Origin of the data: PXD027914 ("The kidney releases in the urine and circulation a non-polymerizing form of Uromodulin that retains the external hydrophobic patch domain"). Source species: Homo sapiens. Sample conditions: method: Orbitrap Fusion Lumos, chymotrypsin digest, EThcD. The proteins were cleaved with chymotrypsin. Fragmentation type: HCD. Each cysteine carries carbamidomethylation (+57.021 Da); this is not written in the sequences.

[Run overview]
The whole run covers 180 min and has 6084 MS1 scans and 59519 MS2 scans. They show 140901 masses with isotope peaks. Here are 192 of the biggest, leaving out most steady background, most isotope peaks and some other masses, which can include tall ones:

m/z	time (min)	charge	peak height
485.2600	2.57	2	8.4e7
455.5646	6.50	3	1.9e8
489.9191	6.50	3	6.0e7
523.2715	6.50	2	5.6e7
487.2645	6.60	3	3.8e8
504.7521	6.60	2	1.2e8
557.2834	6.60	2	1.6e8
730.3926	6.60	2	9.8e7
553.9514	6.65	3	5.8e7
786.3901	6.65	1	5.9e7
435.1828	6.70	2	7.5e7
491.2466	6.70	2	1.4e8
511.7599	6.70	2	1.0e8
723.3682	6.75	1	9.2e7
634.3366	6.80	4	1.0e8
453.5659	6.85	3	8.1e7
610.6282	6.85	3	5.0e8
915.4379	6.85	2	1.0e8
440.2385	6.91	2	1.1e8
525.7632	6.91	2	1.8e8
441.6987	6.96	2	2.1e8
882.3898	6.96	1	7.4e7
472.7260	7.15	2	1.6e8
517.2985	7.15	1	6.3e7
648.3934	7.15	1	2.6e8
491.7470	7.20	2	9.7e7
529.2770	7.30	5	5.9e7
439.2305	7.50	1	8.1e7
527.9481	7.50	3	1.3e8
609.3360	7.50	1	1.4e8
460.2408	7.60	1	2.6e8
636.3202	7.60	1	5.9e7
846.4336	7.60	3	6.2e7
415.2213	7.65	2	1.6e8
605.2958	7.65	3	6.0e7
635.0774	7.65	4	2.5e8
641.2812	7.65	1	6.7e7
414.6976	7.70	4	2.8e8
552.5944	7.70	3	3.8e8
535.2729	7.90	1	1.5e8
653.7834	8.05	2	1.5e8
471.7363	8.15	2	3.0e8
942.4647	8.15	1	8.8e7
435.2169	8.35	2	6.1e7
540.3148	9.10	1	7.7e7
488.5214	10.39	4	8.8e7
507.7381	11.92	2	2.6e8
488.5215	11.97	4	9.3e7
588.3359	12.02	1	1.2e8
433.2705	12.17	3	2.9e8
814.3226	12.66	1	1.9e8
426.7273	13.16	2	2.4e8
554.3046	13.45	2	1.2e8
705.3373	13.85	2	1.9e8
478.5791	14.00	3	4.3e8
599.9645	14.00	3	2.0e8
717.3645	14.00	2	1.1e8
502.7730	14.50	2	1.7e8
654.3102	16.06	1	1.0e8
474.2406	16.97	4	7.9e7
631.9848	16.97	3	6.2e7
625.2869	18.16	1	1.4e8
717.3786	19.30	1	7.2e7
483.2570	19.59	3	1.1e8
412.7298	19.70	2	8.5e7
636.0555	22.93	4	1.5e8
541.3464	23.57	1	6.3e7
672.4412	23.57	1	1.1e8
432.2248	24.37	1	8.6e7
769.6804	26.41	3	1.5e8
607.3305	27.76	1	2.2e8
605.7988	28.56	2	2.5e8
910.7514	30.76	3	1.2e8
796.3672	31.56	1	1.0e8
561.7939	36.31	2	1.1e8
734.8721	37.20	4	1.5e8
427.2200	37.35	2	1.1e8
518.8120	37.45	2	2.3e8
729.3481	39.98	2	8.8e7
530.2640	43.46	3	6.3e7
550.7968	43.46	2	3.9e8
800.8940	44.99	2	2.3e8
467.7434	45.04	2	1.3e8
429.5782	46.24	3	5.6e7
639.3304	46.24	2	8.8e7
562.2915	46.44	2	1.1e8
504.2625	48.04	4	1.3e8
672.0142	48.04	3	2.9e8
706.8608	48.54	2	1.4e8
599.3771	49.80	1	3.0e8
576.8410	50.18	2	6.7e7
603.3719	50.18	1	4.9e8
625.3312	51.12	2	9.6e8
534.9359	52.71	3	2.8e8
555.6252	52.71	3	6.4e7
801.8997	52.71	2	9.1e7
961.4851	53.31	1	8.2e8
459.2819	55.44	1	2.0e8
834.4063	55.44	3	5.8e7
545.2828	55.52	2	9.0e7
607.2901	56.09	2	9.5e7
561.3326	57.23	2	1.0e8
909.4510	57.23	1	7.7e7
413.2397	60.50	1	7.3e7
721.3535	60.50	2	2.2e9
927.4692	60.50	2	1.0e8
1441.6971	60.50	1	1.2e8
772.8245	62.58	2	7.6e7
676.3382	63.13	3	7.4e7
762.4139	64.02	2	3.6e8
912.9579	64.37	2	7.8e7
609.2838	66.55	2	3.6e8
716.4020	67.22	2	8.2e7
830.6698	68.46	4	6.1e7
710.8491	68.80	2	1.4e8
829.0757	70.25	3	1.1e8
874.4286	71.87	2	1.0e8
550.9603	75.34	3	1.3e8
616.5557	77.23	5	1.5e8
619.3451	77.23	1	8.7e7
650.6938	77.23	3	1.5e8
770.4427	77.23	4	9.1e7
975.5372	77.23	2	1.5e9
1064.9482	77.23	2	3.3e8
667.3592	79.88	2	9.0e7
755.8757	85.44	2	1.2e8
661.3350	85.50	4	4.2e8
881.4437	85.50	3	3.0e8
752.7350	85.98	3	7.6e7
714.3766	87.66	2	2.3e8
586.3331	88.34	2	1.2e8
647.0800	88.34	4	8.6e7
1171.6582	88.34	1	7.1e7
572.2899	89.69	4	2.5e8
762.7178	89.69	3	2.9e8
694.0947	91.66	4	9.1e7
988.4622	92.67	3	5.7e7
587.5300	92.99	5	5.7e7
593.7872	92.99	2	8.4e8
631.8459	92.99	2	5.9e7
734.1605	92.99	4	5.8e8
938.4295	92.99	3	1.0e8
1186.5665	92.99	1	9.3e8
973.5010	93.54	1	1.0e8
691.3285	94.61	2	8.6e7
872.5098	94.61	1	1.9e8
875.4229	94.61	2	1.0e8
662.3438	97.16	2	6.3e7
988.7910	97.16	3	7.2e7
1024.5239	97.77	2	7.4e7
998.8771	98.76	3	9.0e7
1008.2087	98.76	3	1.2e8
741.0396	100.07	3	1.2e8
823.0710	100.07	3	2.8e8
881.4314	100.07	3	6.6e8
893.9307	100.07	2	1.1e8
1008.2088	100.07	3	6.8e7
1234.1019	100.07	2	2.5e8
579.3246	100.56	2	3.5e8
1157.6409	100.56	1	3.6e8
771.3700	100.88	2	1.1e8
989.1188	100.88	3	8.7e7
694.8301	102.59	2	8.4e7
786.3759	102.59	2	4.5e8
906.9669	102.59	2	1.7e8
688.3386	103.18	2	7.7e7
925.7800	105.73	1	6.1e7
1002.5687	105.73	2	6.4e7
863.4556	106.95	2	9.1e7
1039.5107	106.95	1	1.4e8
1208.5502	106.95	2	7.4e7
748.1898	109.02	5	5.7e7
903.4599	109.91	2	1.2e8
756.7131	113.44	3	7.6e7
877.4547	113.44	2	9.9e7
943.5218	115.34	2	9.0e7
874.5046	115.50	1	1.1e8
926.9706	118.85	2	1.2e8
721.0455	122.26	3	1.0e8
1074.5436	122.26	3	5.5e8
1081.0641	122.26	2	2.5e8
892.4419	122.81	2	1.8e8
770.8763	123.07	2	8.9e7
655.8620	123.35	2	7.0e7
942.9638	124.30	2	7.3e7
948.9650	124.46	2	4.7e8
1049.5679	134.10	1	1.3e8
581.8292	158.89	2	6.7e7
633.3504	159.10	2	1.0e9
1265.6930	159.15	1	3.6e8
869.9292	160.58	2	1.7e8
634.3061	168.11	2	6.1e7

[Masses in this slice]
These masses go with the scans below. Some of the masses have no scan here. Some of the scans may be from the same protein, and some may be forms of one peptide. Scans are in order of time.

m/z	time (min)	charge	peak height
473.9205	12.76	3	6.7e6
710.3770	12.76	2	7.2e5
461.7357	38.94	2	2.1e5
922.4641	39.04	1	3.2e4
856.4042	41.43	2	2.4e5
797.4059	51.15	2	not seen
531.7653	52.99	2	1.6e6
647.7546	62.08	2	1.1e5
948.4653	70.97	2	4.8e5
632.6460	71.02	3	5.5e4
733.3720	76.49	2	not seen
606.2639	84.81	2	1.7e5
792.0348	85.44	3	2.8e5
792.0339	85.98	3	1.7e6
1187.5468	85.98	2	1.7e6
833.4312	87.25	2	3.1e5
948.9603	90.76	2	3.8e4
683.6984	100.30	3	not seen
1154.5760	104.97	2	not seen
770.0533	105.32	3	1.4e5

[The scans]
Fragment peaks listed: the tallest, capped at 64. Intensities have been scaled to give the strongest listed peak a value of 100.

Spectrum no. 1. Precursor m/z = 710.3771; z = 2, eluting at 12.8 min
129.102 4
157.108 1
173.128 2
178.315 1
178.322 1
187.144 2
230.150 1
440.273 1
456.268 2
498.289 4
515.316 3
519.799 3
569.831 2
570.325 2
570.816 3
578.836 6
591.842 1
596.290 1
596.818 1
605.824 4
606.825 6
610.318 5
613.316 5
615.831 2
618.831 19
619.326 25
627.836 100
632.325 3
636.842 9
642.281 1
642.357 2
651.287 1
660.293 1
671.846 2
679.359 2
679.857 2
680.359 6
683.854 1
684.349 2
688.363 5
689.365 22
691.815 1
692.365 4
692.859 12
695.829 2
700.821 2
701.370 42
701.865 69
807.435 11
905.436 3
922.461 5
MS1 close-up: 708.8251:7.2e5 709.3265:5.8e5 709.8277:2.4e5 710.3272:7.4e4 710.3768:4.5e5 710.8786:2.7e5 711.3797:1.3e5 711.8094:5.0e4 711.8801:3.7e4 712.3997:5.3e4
Ranking:
#1 RQGRDAVVRTDF (99%)
From: IgGFc-binding protein (FCGBP, Q9Y6R7)
Annotation: b(4) = 498.289; b(9)^2 = 519.799; b(10)^2 = 570.325; b(5)-NH3 = 596.290; b(5) = 613.316; b(11)-H2O^2 = 618.831; b(11)^2 = 627.836; y(11)^2 = 632.325; b(6) = 684.349; precursor-H2O^2 = 701.370; precursor-NH3^2 = 701.865; y(7) = 807.435; y(8)-NH3 = 905.436; y(8) = 922.461

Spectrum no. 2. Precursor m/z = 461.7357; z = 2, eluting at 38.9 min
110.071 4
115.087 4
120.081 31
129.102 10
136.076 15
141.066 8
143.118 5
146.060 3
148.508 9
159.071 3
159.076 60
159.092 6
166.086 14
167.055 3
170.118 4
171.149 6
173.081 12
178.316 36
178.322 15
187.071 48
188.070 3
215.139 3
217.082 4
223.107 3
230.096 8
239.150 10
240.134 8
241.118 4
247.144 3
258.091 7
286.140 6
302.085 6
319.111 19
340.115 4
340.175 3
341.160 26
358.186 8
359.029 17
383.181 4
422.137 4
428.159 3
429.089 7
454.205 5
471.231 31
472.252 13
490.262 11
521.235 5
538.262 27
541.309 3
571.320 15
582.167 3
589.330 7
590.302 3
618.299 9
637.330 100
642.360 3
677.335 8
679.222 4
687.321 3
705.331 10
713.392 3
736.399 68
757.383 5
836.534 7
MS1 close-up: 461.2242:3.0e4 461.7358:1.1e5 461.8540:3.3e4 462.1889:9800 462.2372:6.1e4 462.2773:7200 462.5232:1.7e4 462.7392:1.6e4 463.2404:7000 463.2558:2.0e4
Ranking:
#1 DAVVRTDF (99%)
From: IgGFc-binding protein (FCGBP, Q9Y6R7)
Annotation: imm(F) = 120.081; a(2) = 159.076; y(1) = 166.086; b(2) = 187.071; int(TD) = 217.082; b(3) = 286.140; int(VRTD) = 472.252; y(4)-NH3 = 521.235; y(4) = 538.262; b(5) = 541.309; y(5) = 637.330; b(6) = 642.360; y(6) = 736.399; b(7) = 757.383

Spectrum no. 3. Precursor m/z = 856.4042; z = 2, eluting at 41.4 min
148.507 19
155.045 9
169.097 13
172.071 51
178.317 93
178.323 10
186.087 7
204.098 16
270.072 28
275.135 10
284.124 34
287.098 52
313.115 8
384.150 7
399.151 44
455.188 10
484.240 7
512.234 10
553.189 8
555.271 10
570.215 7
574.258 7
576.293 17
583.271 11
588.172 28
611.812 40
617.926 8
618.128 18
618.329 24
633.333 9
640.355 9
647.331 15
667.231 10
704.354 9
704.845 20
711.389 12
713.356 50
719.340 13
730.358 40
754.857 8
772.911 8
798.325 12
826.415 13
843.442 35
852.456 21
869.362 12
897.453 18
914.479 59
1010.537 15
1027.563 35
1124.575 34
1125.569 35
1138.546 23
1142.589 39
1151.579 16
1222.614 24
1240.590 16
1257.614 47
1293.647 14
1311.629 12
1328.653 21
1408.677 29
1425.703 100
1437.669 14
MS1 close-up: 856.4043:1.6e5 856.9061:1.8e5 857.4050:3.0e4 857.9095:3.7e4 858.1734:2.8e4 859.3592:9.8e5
Ranking:
#1 NGDPADDLALRGGGQAAN (99%)
From: IgGFc-binding protein (FCGBP, Q9Y6R7)
Annotation: b(2)-NH3 = 155.045; int(PA) = 169.097; b(2) = 172.071; y(2)-H2O = 186.087; y(2) = 204.098; b(3)-NH3 = 270.072; y(3) = 275.135; int(DPA) = 284.124; b(3) = 287.098; b(4) = 384.150; int(DPAD) = 399.151; b(5) = 455.188; int(PADDL) = 512.234; b(6)-NH3 = 553.189; b(6) = 570.215; y(7) = 574.258; int(PADDLA) = 583.271; b(7)-H2O = 667.231; y(15)-H2O^2 = 704.354; y(15)-NH3^2 = 704.845; y(15)^2 = 713.356; b(15)^2 = 719.340; y(8) = 730.358; b(16)^2 = 754.857; b(8) = 798.325; y(9)-NH3 = 826.415; y(9) = 843.442; b(9) = 869.362; y(10)-NH3 = 897.453; y(10) = 914.479; y(11)-NH3 = 1010.537; y(11) = 1027.563; y(12)-H2O = 1124.575; y(12)-NH3 = 1125.569; b(11) = 1138.546; y(12) = 1142.589; y(13)-NH3 = 1240.590; y(13) = 1257.614; y(14)-NH3 = 1311.629; y(14) = 1328.653; y(15)-NH3 = 1408.677; y(15) = 1425.703; b(15) = 1437.669

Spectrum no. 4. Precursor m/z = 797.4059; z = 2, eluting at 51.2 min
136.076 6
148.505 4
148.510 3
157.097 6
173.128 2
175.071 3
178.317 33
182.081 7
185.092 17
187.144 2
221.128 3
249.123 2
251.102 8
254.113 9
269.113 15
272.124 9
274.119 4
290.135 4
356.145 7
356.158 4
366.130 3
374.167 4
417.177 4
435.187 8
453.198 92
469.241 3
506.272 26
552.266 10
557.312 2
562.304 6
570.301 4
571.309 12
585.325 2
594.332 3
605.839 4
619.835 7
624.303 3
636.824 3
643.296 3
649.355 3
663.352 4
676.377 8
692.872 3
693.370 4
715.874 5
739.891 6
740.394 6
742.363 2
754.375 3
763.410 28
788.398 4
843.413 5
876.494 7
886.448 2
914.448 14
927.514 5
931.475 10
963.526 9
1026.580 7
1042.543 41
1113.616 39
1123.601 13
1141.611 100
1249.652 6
Ranking:
#1 DWNARVTAKVPSSY (99%)
From: IgGFc-binding protein (FCGBP, Q9Y6R7)
Annotation: imm(Y) = 136.076; int(PS-CO) = 157.097; int(SS) = 175.071; y(1) = 182.081; int(PS) = 185.092; y(2)-H2O = 251.102; int(PSS-H2O) = 254.113; y(2) = 269.113; int(PSS) = 272.124; a(2) = 274.119; y(3) = 356.145; y(4)-H2O = 435.187; y(4) = 453.198; y(5) = 552.266; b(10)-H2O^2 = 562.304; b(10)^2 = 571.309; b(11)^2 = 619.835; b(5) = 643.296; b(12)^2 = 663.352; y(13)^2 = 739.891; y(13)^2 iso1 = 740.394; b(6) = 742.363; precursor-H2O^2 = 788.398; b(7) = 843.413; a(8) = 886.448; b(8) = 914.448; b(9) = 1042.543; a(10) = 1113.616; b(10)-H2O = 1123.601; b(10) = 1141.611

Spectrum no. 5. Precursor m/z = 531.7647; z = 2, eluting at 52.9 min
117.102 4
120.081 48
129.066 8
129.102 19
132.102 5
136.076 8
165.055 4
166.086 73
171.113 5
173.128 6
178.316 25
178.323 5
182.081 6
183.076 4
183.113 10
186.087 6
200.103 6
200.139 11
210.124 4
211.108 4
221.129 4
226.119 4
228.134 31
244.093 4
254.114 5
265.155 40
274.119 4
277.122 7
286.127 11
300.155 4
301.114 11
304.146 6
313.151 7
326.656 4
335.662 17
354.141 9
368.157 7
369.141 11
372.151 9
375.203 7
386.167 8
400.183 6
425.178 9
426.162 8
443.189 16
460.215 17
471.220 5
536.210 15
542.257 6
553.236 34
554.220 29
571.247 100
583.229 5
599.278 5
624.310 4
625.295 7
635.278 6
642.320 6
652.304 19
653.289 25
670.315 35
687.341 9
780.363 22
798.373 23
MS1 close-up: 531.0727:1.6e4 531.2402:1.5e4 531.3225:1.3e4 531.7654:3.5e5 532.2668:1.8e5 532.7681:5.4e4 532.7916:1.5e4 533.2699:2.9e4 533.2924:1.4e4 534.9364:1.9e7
Ranking:
#1 QAADGQVQVF (99%)
From: IgGFc-binding protein (FCGBP, Q9Y6R7)
Annotation: imm(F) = 120.081; y(1) = 166.086; b(2)-NH3 = 183.076; int(GQ) = 186.087; b(2) = 200.103; int(QV-CO) = 200.139; int(QV) = 228.134; int(ADG) = 244.093; b(3)-NH3 = 254.114; y(2) = 265.155; int(DGQ) = 301.114; b(4)-H2O = 368.157; b(4)-NH3 = 369.141; int(ADGQ) = 372.151; y(3)-H2O = 375.203; b(4) = 386.167; int(DGQV) = 400.183; b(5)-H2O = 425.178; b(5)-NH3 = 426.162; b(5) = 443.189; b(6)-H2O = 553.236; b(6)-NH3 = 554.220; b(6) = 571.247; a(7) = 642.320; b(7)-H2O = 652.304; b(7)-NH3 = 653.289; b(7) = 670.315; b(8)-H2O = 780.363; b(8) = 798.373

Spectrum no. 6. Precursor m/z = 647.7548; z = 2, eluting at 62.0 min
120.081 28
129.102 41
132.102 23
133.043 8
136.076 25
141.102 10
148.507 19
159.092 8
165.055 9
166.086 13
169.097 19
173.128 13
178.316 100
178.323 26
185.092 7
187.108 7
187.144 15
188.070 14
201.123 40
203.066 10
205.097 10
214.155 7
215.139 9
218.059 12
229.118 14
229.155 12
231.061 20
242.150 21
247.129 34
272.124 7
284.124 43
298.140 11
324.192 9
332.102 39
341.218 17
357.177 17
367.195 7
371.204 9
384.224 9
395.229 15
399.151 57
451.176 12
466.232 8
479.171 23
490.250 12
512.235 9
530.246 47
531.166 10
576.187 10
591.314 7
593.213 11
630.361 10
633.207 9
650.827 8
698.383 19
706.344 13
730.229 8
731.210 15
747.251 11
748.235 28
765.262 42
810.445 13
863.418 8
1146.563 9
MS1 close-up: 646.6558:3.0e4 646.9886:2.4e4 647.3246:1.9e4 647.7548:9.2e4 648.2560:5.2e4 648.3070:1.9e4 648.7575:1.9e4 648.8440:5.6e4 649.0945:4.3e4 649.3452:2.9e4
Ranking:
#1 CGNFNGDPADDL (99%)
From: IgGFc-binding protein (FCGBP, Q9Y6R7)
Annotation: imm(F) = 120.081; y(1) = 132.102; a(1) = 133.043; b(2) = 218.059; y(2)-H2O = 229.118; y(2) = 247.129; int(DPA) = 284.124; b(3) = 332.102; int(DPAD) = 399.151; a(4) = 451.176; b(4) = 479.171; y(5)-H2O = 512.235; y(5) = 530.246; b(5)-NH3 = 576.187; b(5) = 593.213; b(6)-NH3 = 633.207; b(7)-H2O = 747.251; b(7)-NH3 = 748.235; b(7) = 765.262

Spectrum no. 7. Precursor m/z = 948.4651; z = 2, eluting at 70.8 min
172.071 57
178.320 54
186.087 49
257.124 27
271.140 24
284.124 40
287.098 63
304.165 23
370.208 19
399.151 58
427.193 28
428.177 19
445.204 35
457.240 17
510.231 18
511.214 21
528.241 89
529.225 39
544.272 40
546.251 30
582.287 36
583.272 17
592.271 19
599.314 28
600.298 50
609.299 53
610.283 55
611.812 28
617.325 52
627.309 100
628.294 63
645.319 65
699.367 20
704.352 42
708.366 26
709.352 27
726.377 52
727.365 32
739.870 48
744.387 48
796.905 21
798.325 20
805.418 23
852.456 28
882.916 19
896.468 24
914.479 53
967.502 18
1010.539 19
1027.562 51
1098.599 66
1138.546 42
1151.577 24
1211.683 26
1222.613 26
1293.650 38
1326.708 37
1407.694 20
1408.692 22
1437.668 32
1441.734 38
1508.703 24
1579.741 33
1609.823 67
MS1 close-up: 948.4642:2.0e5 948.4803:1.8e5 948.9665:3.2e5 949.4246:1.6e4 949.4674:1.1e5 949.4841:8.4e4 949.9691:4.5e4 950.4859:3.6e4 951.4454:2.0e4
Compared with scan 3, the neutral mass is about 184.12 Da heavier. Recurring here: that scan's b(2), b(3), b(8), b(11) and b(15). Moved by the same mass: that scan's y(8) to 914.479 (y(10) here), y(9) to 1027.562 (y(11) here), y(10) to 1098.599 (y(12) here), y(11) to 1211.683 (y(13) here), y(12) to 1326.708 (y(14) here).
Ranking:
#1 NGDPADDLALRGGGQAANAL (99%)
From: IgGFc-binding protein (FCGBP, Q9Y6R7)
Annotation: b(2) = 172.071; int(GQA) = 257.124; int(QAA) = 271.140; int(DPA) = 284.124; b(3) = 287.098; y(4)-H2O = 370.208; int(DPAD) = 399.151; int(PADDLA) = 583.272; y(7)-NH3 = 627.309; y(17)-NH3^2 = 796.905; b(8) = 798.325; y(17)^2 = 805.418; b(19)^2 = 882.916; y(10) = 914.479; y(11)-NH3 = 1010.539; y(11) = 1027.562; y(12) = 1098.599; b(11) = 1138.546; y(13) = 1211.683; y(14) = 1326.708; b(15) = 1437.668; y(15) = 1441.734; b(16) = 1508.703; b(17) = 1579.741; y(17) = 1609.823

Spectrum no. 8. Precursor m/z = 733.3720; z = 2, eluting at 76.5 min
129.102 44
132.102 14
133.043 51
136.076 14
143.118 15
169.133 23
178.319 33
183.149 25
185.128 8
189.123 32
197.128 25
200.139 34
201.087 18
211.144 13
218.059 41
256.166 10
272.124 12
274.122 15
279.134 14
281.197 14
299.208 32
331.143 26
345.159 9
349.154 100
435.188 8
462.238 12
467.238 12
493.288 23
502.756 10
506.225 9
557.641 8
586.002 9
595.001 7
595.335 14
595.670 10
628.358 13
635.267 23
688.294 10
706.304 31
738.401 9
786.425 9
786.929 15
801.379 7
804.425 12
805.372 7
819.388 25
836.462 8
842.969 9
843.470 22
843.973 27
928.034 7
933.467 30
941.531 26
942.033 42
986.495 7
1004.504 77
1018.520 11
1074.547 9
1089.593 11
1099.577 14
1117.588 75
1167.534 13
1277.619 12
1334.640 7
Ranking:
#1 AKVPSSYAEALCGL (99%)
From: IgGFc-binding protein (FCGBP, Q9Y6R7)
Annotation: y(1) = 132.102; imm(C(cam)) = 133.043; imm(Y) = 136.076; int(VP-CO) = 169.133; int(AL) = 185.128; y(2) = 189.123; int(VP) = 197.128; b(2) = 200.139; int(AE) = 201.087; int(CG) = 218.059; int(PSS) = 272.124; int(LC) = 274.122; b(3)-H2O = 281.197; b(3) = 299.208; y(3)-H2O = 331.143; int(ALC) = 345.159; y(3) = 349.154; int(PSSY) = 435.188; y(4) = 462.238; b(9)^2 = 467.238; b(10)^2 = 502.756; int(PSSYA) = 506.225; int(PSSYAE) = 635.267; b(8) = 804.425; b(9) = 933.467; b(10)-H2O = 986.495; b(10) = 1004.504; a(11) = 1089.593; b(11)-H2O = 1099.577; b(11) = 1117.588; y(11) = 1167.534; b(12) = 1277.619; b(13) = 1334.640

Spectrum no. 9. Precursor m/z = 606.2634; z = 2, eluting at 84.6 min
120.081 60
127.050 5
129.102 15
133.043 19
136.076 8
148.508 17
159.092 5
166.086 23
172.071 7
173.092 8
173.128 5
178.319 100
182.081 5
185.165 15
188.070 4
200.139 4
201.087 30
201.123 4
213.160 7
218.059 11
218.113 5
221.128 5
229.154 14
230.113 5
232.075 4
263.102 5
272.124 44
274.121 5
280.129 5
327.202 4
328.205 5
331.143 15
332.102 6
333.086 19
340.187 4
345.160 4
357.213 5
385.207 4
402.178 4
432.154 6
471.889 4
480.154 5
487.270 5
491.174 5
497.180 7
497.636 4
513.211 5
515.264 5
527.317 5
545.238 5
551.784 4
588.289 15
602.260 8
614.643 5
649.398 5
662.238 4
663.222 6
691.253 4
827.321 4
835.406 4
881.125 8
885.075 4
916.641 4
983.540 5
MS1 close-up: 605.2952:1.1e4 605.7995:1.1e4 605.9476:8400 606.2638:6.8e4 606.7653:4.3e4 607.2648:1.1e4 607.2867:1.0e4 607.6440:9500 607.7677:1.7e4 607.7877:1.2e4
Ranking:
#1 AEALCGLCGNF (99%)
From: IgGFc-binding protein (FCGBP, Q9Y6R7)
Annotation: imm(F) = 120.081; imm(C(cam)) = 133.043; y(1) = 166.086; a(2) = 173.092; b(2) = 201.087; y(2)-NH3 = 263.102; b(3) = 272.124; y(2) = 280.129; int(LCG) = 331.143; int(CGN) = 332.102; int(ALC) = 345.160; a(4) = 357.213; b(4) = 385.207; int(ALCG) = 402.178; y(4)-NH3 = 480.154; int(CGLC) = 491.174; y(4) = 497.180; b(5) = 545.238; b(6) = 602.260; y(7) = 827.321

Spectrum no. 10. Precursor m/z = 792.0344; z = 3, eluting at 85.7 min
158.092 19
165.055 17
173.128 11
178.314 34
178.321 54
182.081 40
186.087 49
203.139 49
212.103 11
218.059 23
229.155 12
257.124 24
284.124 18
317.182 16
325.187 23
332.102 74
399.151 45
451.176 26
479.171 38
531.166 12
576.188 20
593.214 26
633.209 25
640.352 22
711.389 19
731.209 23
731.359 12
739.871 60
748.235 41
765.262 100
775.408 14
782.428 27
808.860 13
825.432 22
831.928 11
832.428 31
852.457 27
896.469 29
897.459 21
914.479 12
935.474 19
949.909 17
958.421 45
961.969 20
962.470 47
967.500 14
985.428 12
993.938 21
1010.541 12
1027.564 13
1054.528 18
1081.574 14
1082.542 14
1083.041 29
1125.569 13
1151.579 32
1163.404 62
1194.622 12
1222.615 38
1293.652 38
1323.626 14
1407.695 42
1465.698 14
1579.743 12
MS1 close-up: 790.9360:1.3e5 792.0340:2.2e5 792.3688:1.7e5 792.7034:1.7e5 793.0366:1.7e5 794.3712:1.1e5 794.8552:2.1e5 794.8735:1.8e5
Compared with scan 7, this peptide measures about 478.17 Da heavier. Recurring here: that scan's y(10) and y(11). Moved by the same mass: scan 7's b(3) to 765.262 (b(7) here).
Ranking:
#1 CGNFNGDPADDLALRGGGQAANAL (99%)
From: IgGFc-binding protein (FCGBP, Q9Y6R7)
Annotation: y(2) = 203.139; b(2) = 218.059; int(GQA) = 257.124; int(DPA) = 284.124; y(3) = 317.182; b(3) = 332.102; int(DPAD) = 399.151; a(4) = 451.176; b(4) = 479.171; b(5)-NH3 = 576.188; b(5) = 593.214; b(6)-NH3 = 633.209; b(7)-NH3 = 748.235; b(7) = 765.262; b(15)^2 = 808.860; y(10)-NH3 = 897.459; y(10) = 914.479; b(19)-NH3^2 = 949.909; b(19)^2 = 958.421; b(20)-NH3^2 = 985.428; b(20)^2 = 993.938; y(11)-NH3 = 1010.541; y(11) = 1027.564; y(12)-NH3 = 1081.574; b(11) = 1163.404

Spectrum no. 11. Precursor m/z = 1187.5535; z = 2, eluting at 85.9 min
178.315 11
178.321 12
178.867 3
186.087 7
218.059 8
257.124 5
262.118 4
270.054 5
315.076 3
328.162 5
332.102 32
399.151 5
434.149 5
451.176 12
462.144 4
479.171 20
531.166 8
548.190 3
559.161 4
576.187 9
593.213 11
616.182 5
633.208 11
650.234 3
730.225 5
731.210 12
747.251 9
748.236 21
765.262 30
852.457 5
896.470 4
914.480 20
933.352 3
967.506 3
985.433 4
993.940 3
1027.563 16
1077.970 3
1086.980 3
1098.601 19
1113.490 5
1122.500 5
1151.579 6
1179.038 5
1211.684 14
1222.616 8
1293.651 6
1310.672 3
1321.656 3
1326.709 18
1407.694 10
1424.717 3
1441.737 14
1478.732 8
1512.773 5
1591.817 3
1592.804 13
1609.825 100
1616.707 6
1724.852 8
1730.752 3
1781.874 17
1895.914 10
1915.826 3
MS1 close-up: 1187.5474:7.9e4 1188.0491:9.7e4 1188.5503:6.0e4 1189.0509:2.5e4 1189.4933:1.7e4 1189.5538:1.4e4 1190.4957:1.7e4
The same neutral mass as scan 10, in a different charge state and at about the same time. Shared peaks include that scan's b(2), b(3), b(4), b(5), b(7), b(20)^2, y(10) and y(11).
Ranking:
#1 CGNFNGDPADDLALRGGGQAANAL (90%)
From: IgGFc-binding protein (FCGBP, Q9Y6R7)
Annotation: int(GQ) = 186.087; b(2) = 218.059; int(GQA) = 257.124; int(NF) = 262.118; b(3)-NH3 = 315.076; int(GQAA) = 328.162; b(3) = 332.102; int(DPAD) = 399.151; a(4) = 451.176; b(4)-NH3 = 462.144; b(4) = 479.171; b(5)-NH3 = 576.187; b(5) = 593.213; b(6)-NH3 = 633.208; b(6) = 650.234; b(7)-H2O = 747.251; b(7)-NH3 = 748.236; b(7) = 765.262; y(10) = 914.480; b(9) = 933.352; b(20)-NH3^2 = 985.433; b(20)^2 = 993.940; y(11) = 1027.563; b(22)-NH3^2 = 1077.970; y(12) = 1098.601; b(23)-NH3^2 = 1113.490; precursor-NH3^2 = 1179.038; y(13) = 1211.684; y(14) = 1326.709; y(15)-NH3 = 1424.717; y(15) = 1441.737; y(16) = 1512.773; y(17)-H2O = 1591.817; y(17)-NH3 = 1592.804; y(17) = 1609.825; b(15) = 1616.707; y(18) = 1724.852; b(17) = 1730.752; y(19) = 1781.874; y(20) = 1895.914; b(19) = 1915.826

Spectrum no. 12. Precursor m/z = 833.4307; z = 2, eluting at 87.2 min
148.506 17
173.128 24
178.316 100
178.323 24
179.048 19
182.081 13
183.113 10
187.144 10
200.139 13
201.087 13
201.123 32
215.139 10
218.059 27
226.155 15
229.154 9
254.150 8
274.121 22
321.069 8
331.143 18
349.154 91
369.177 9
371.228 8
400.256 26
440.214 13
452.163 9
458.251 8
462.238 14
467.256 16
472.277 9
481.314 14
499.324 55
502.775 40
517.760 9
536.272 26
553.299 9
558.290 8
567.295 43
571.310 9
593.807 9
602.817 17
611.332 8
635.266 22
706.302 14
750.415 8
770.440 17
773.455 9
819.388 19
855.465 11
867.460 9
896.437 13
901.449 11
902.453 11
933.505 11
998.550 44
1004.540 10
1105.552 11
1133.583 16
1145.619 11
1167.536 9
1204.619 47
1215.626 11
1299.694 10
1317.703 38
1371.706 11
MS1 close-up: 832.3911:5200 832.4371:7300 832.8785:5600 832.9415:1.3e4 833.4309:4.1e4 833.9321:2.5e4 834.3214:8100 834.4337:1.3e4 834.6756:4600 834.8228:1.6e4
Relative to scan 8, this peptide measures about 200.12 Da heavier. The peaks in common include that scan's y(3), y(4) and y(11). Moved by the same mass, divided by the ion's charge: that scan's b(2) to 400.256 (b(4) here), b(3) to 499.324 (b(5) here), b(8) to 1004.540 (b(10) here), b(9) to 1133.583 (b(11) here), b(9)^2 to 567.295 (b(11)^2 here).
Ranking:
#1 VTAKVPSSYAEALCGL (99%)
From: IgGFc-binding protein (FCGBP, Q9Y6R7)
Annotation: a(2) = 173.128; b(2)-H2O = 183.113; int(AK) = 200.139; int(AE) = 201.087; b(2) = 201.123; int(CG) = 218.059; b(3)-H2O = 254.150; int(LC) = 274.121; y(3)-H2O = 331.143; y(3) = 349.154; b(4) = 400.256; b(9)-H2O^2 = 458.251; y(4) = 462.238; b(9)^2 = 467.256; b(5)-H2O = 481.314; b(5) = 499.324; b(10)^2 = 502.775; b(11)-H2O^2 = 558.290; b(11)^2 = 567.295; b(12)-H2O^2 = 593.807; b(12)^2 = 602.817; int(PSSYAE) = 635.266; b(8) = 770.440; b(9) = 933.505; b(10) = 1004.540; b(11) = 1133.583; y(11) = 1167.536; b(12) = 1204.619; b(13)-H2O = 1299.694; b(13) = 1317.703

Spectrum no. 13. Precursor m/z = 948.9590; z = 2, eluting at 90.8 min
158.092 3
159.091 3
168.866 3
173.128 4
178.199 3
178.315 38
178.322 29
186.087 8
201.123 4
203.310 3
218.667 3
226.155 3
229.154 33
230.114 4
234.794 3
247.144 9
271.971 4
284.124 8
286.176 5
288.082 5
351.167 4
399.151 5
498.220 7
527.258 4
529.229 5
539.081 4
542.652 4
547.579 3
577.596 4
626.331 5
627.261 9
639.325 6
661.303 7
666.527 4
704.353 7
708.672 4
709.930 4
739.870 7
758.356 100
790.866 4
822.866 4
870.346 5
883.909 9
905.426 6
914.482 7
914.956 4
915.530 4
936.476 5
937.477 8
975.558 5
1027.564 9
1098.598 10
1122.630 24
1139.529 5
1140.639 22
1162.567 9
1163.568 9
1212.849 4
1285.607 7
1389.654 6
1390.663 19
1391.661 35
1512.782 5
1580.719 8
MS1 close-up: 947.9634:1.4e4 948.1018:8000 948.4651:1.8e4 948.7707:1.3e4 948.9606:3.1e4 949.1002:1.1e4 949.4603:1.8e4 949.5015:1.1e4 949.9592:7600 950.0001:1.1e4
Compared with scan 7, this peptide measures about 0.99 Da heavier. Shared peaks include that scan's y(10), y(11) and y(12). Shifted by that mass: scan 7's b(3) to 288.082, b(11) to 1139.529, b(17) to 1580.719.
Ranking:
#1 N[Deamidated]GDPADDLALRGGGQAANAL (85%)
From: IgGFc-binding protein (FCGBP, Q9Y6R7)
Annotation: b(3) = 288.082; b(17)^2 = 790.866; b(9) = 870.346; y(10) = 914.482; y(11) = 1027.564; y(12) = 1098.598; b(11) = 1139.529; y(16) = 1512.782; b(17) = 1580.719

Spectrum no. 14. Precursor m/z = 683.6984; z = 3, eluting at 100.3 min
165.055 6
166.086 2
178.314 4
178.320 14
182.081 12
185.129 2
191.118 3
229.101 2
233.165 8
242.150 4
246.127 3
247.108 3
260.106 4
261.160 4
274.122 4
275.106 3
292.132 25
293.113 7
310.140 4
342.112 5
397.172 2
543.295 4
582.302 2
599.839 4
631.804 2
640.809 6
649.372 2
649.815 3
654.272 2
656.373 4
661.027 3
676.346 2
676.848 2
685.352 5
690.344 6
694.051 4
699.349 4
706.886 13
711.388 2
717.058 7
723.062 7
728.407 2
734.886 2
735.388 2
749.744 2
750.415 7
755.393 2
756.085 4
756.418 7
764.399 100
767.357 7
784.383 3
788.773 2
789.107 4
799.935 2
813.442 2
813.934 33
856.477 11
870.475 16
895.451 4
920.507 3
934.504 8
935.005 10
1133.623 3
Ranking:
#1 VRREYPGQVLVDDVLQY (99%)
From: IgGFc-binding protein (FCGBP, Q9Y6R7)
Annotation: y(1) = 182.081; int(LQ) = 242.150; y(2)-H2O = 292.132; y(2)-NH3 = 293.113; y(2) = 310.140; b(9)^2 = 543.295; b(10)^2 = 599.839; b(11)^2 = 649.372; b(12)^2 = 706.886; b(13)-H2O^2 = 755.393; b(13)^2 = 764.399; b(14)^2 = 813.934; b(15)^2 = 870.475; b(16)^2 = 934.504; b(16)^2 iso1 = 935.005

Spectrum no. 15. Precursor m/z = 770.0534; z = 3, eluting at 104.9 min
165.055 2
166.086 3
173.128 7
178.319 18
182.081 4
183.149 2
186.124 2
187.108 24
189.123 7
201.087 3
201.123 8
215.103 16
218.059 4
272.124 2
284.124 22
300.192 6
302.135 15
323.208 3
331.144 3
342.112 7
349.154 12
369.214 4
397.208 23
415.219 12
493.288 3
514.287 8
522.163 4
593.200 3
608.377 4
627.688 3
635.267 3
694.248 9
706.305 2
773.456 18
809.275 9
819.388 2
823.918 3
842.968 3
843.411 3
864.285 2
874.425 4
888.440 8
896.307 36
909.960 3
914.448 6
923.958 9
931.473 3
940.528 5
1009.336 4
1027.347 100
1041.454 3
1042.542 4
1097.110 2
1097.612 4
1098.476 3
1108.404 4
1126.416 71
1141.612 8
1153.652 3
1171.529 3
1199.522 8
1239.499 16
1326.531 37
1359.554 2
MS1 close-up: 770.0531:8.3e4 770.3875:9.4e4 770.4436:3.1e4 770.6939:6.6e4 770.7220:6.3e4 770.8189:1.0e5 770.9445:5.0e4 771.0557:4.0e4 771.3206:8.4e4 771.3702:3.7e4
Against scan 12, this peptide measures about 642.29 Da heavier. Recurring here: that scan's y(3). Moved by the same mass, divided by the ion's charge: that scan's b(2) to 843.411 (b(7) here), b(4) to 1042.542 (b(9) here), b(5) to 1141.612 (b(10) here), b(10)^2 to 823.918 (b(15)^2 here), b(11)^2 to 888.440 (b(16)^2 here).
Ranking:
#1 DWNARVTAKVPSSYAEALCGL (90%)
From: IgGFc-binding protein (FCGBP, Q9Y6R7)
Annotation: y(2) = 189.123; y(3)-H2O = 331.144; y(3) = 349.154; b(15)^2 = 823.918; b(7) = 843.411; b(16)^2 = 888.440; b(8) = 914.448; b(17)^2 = 923.958; b(9) = 1042.542; b(10) = 1141.612

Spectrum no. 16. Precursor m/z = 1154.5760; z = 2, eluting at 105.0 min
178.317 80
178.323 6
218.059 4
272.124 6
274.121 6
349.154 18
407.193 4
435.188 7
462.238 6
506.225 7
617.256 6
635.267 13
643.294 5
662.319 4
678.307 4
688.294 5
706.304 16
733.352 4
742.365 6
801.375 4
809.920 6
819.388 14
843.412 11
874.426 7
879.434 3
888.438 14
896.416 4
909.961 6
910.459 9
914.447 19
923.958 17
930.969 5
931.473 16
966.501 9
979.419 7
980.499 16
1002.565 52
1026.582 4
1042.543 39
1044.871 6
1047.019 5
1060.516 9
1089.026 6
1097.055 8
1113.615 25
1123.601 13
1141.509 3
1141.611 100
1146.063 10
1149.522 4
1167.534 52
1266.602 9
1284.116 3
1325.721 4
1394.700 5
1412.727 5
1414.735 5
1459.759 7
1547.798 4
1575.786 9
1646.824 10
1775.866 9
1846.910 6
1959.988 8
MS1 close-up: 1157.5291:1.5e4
Same neutral mass as scan 15, at another charge and at about the same time. The peaks in common include scan 15's b(7), b(8), b(9), b(10), b(16)^2, b(17)^2 and y(3).
Ranking:
#1 DWNARVTAKVPSSYAEALCGL (99%)
From: IgGFc-binding protein (FCGBP, Q9Y6R7)
Annotation: int(CG) = 218.059; int(PSS) = 272.124; a(2) = 274.121; y(3) = 349.154; int(PSSY) = 435.188; y(4) = 462.238; int(PSSYA) = 506.225; int(PSSYAE) = 635.267; b(5) = 643.294; y(6) = 662.319; y(7) = 733.352; b(6) = 742.365; b(7) = 843.412; b(16)-H2O^2 = 879.434; b(16)^2 = 888.438; y(8) = 896.416; b(8) = 914.447; b(17)^2 = 923.958; b(18)^2 = 980.499; b(9) = 1042.543; b(19)^2 = 1060.516; b(20)^2 = 1089.026; y(20)^2 = 1097.055; a(10) = 1113.615; b(10)-H2O = 1123.601; b(10) = 1141.611; precursor-NH3^2 = 1146.063; y(11)-H2O = 1149.522; y(11) = 1167.534; y(12) = 1266.602; y(13) = 1394.700; b(13) = 1412.727; a(14) = 1547.798; b(14) = 1575.786; b(15) = 1646.824; b(16) = 1775.866; b(17) = 1846.910; b(18) = 1959.988

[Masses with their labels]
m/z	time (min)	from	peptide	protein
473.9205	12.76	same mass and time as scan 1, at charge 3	RQGRDAVVRTDF	FCGBP
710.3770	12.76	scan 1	RQGRDAVVRTDF	FCGBP
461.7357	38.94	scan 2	DAVVRTDF	FCGBP
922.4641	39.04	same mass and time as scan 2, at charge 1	DAVVRTDF	FCGBP
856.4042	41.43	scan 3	NGDPADDLALRGGGQAAN	FCGBP
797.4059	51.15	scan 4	DWNARVTAKVPSSY	FCGBP
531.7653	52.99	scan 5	QAADGQVQVF	FCGBP
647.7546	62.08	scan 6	CGNFNGDPADDL	FCGBP
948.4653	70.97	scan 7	NGDPADDLALRGGGQAANAL	FCGBP
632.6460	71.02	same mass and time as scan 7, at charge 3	NGDPADDLALRGGGQAANAL	FCGBP
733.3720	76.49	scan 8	AKVPSSYAEALCGL	FCGBP
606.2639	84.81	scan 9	AEALCGLCGNF	FCGBP
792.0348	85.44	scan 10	CGNFNGDPADDLALRGGGQAANAL	FCGBP
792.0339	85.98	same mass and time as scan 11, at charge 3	CGNFNGDPADDLALRGGGQAANAL	FCGBP
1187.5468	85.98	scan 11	CGNFNGDPADDLALRGGGQAANAL	FCGBP
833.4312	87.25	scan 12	VTAKVPSSYAEALCGL	FCGBP
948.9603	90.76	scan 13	N[Deamidated]GDPADDLALRGGGQAANAL	FCGBP
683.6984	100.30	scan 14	VRREYPGQVLVDDVLQY	FCGBP
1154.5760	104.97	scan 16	DWNARVTAKVPSSYAEALCGL	FCGBP
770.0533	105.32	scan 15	DWNARVTAKVPSSYAEALCGL	FCGBP

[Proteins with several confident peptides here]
- Scans 1, 2, 3, 4, 5, 6, 7, 8, 9, 10, 11, 12, 13, 14, 15 and 16: 13 peptides of IgGFc-binding protein (FCGBP, Q9Y6R7). These scans cover residues 934-950, 954-975 and 982-1026 of its 5405 residues.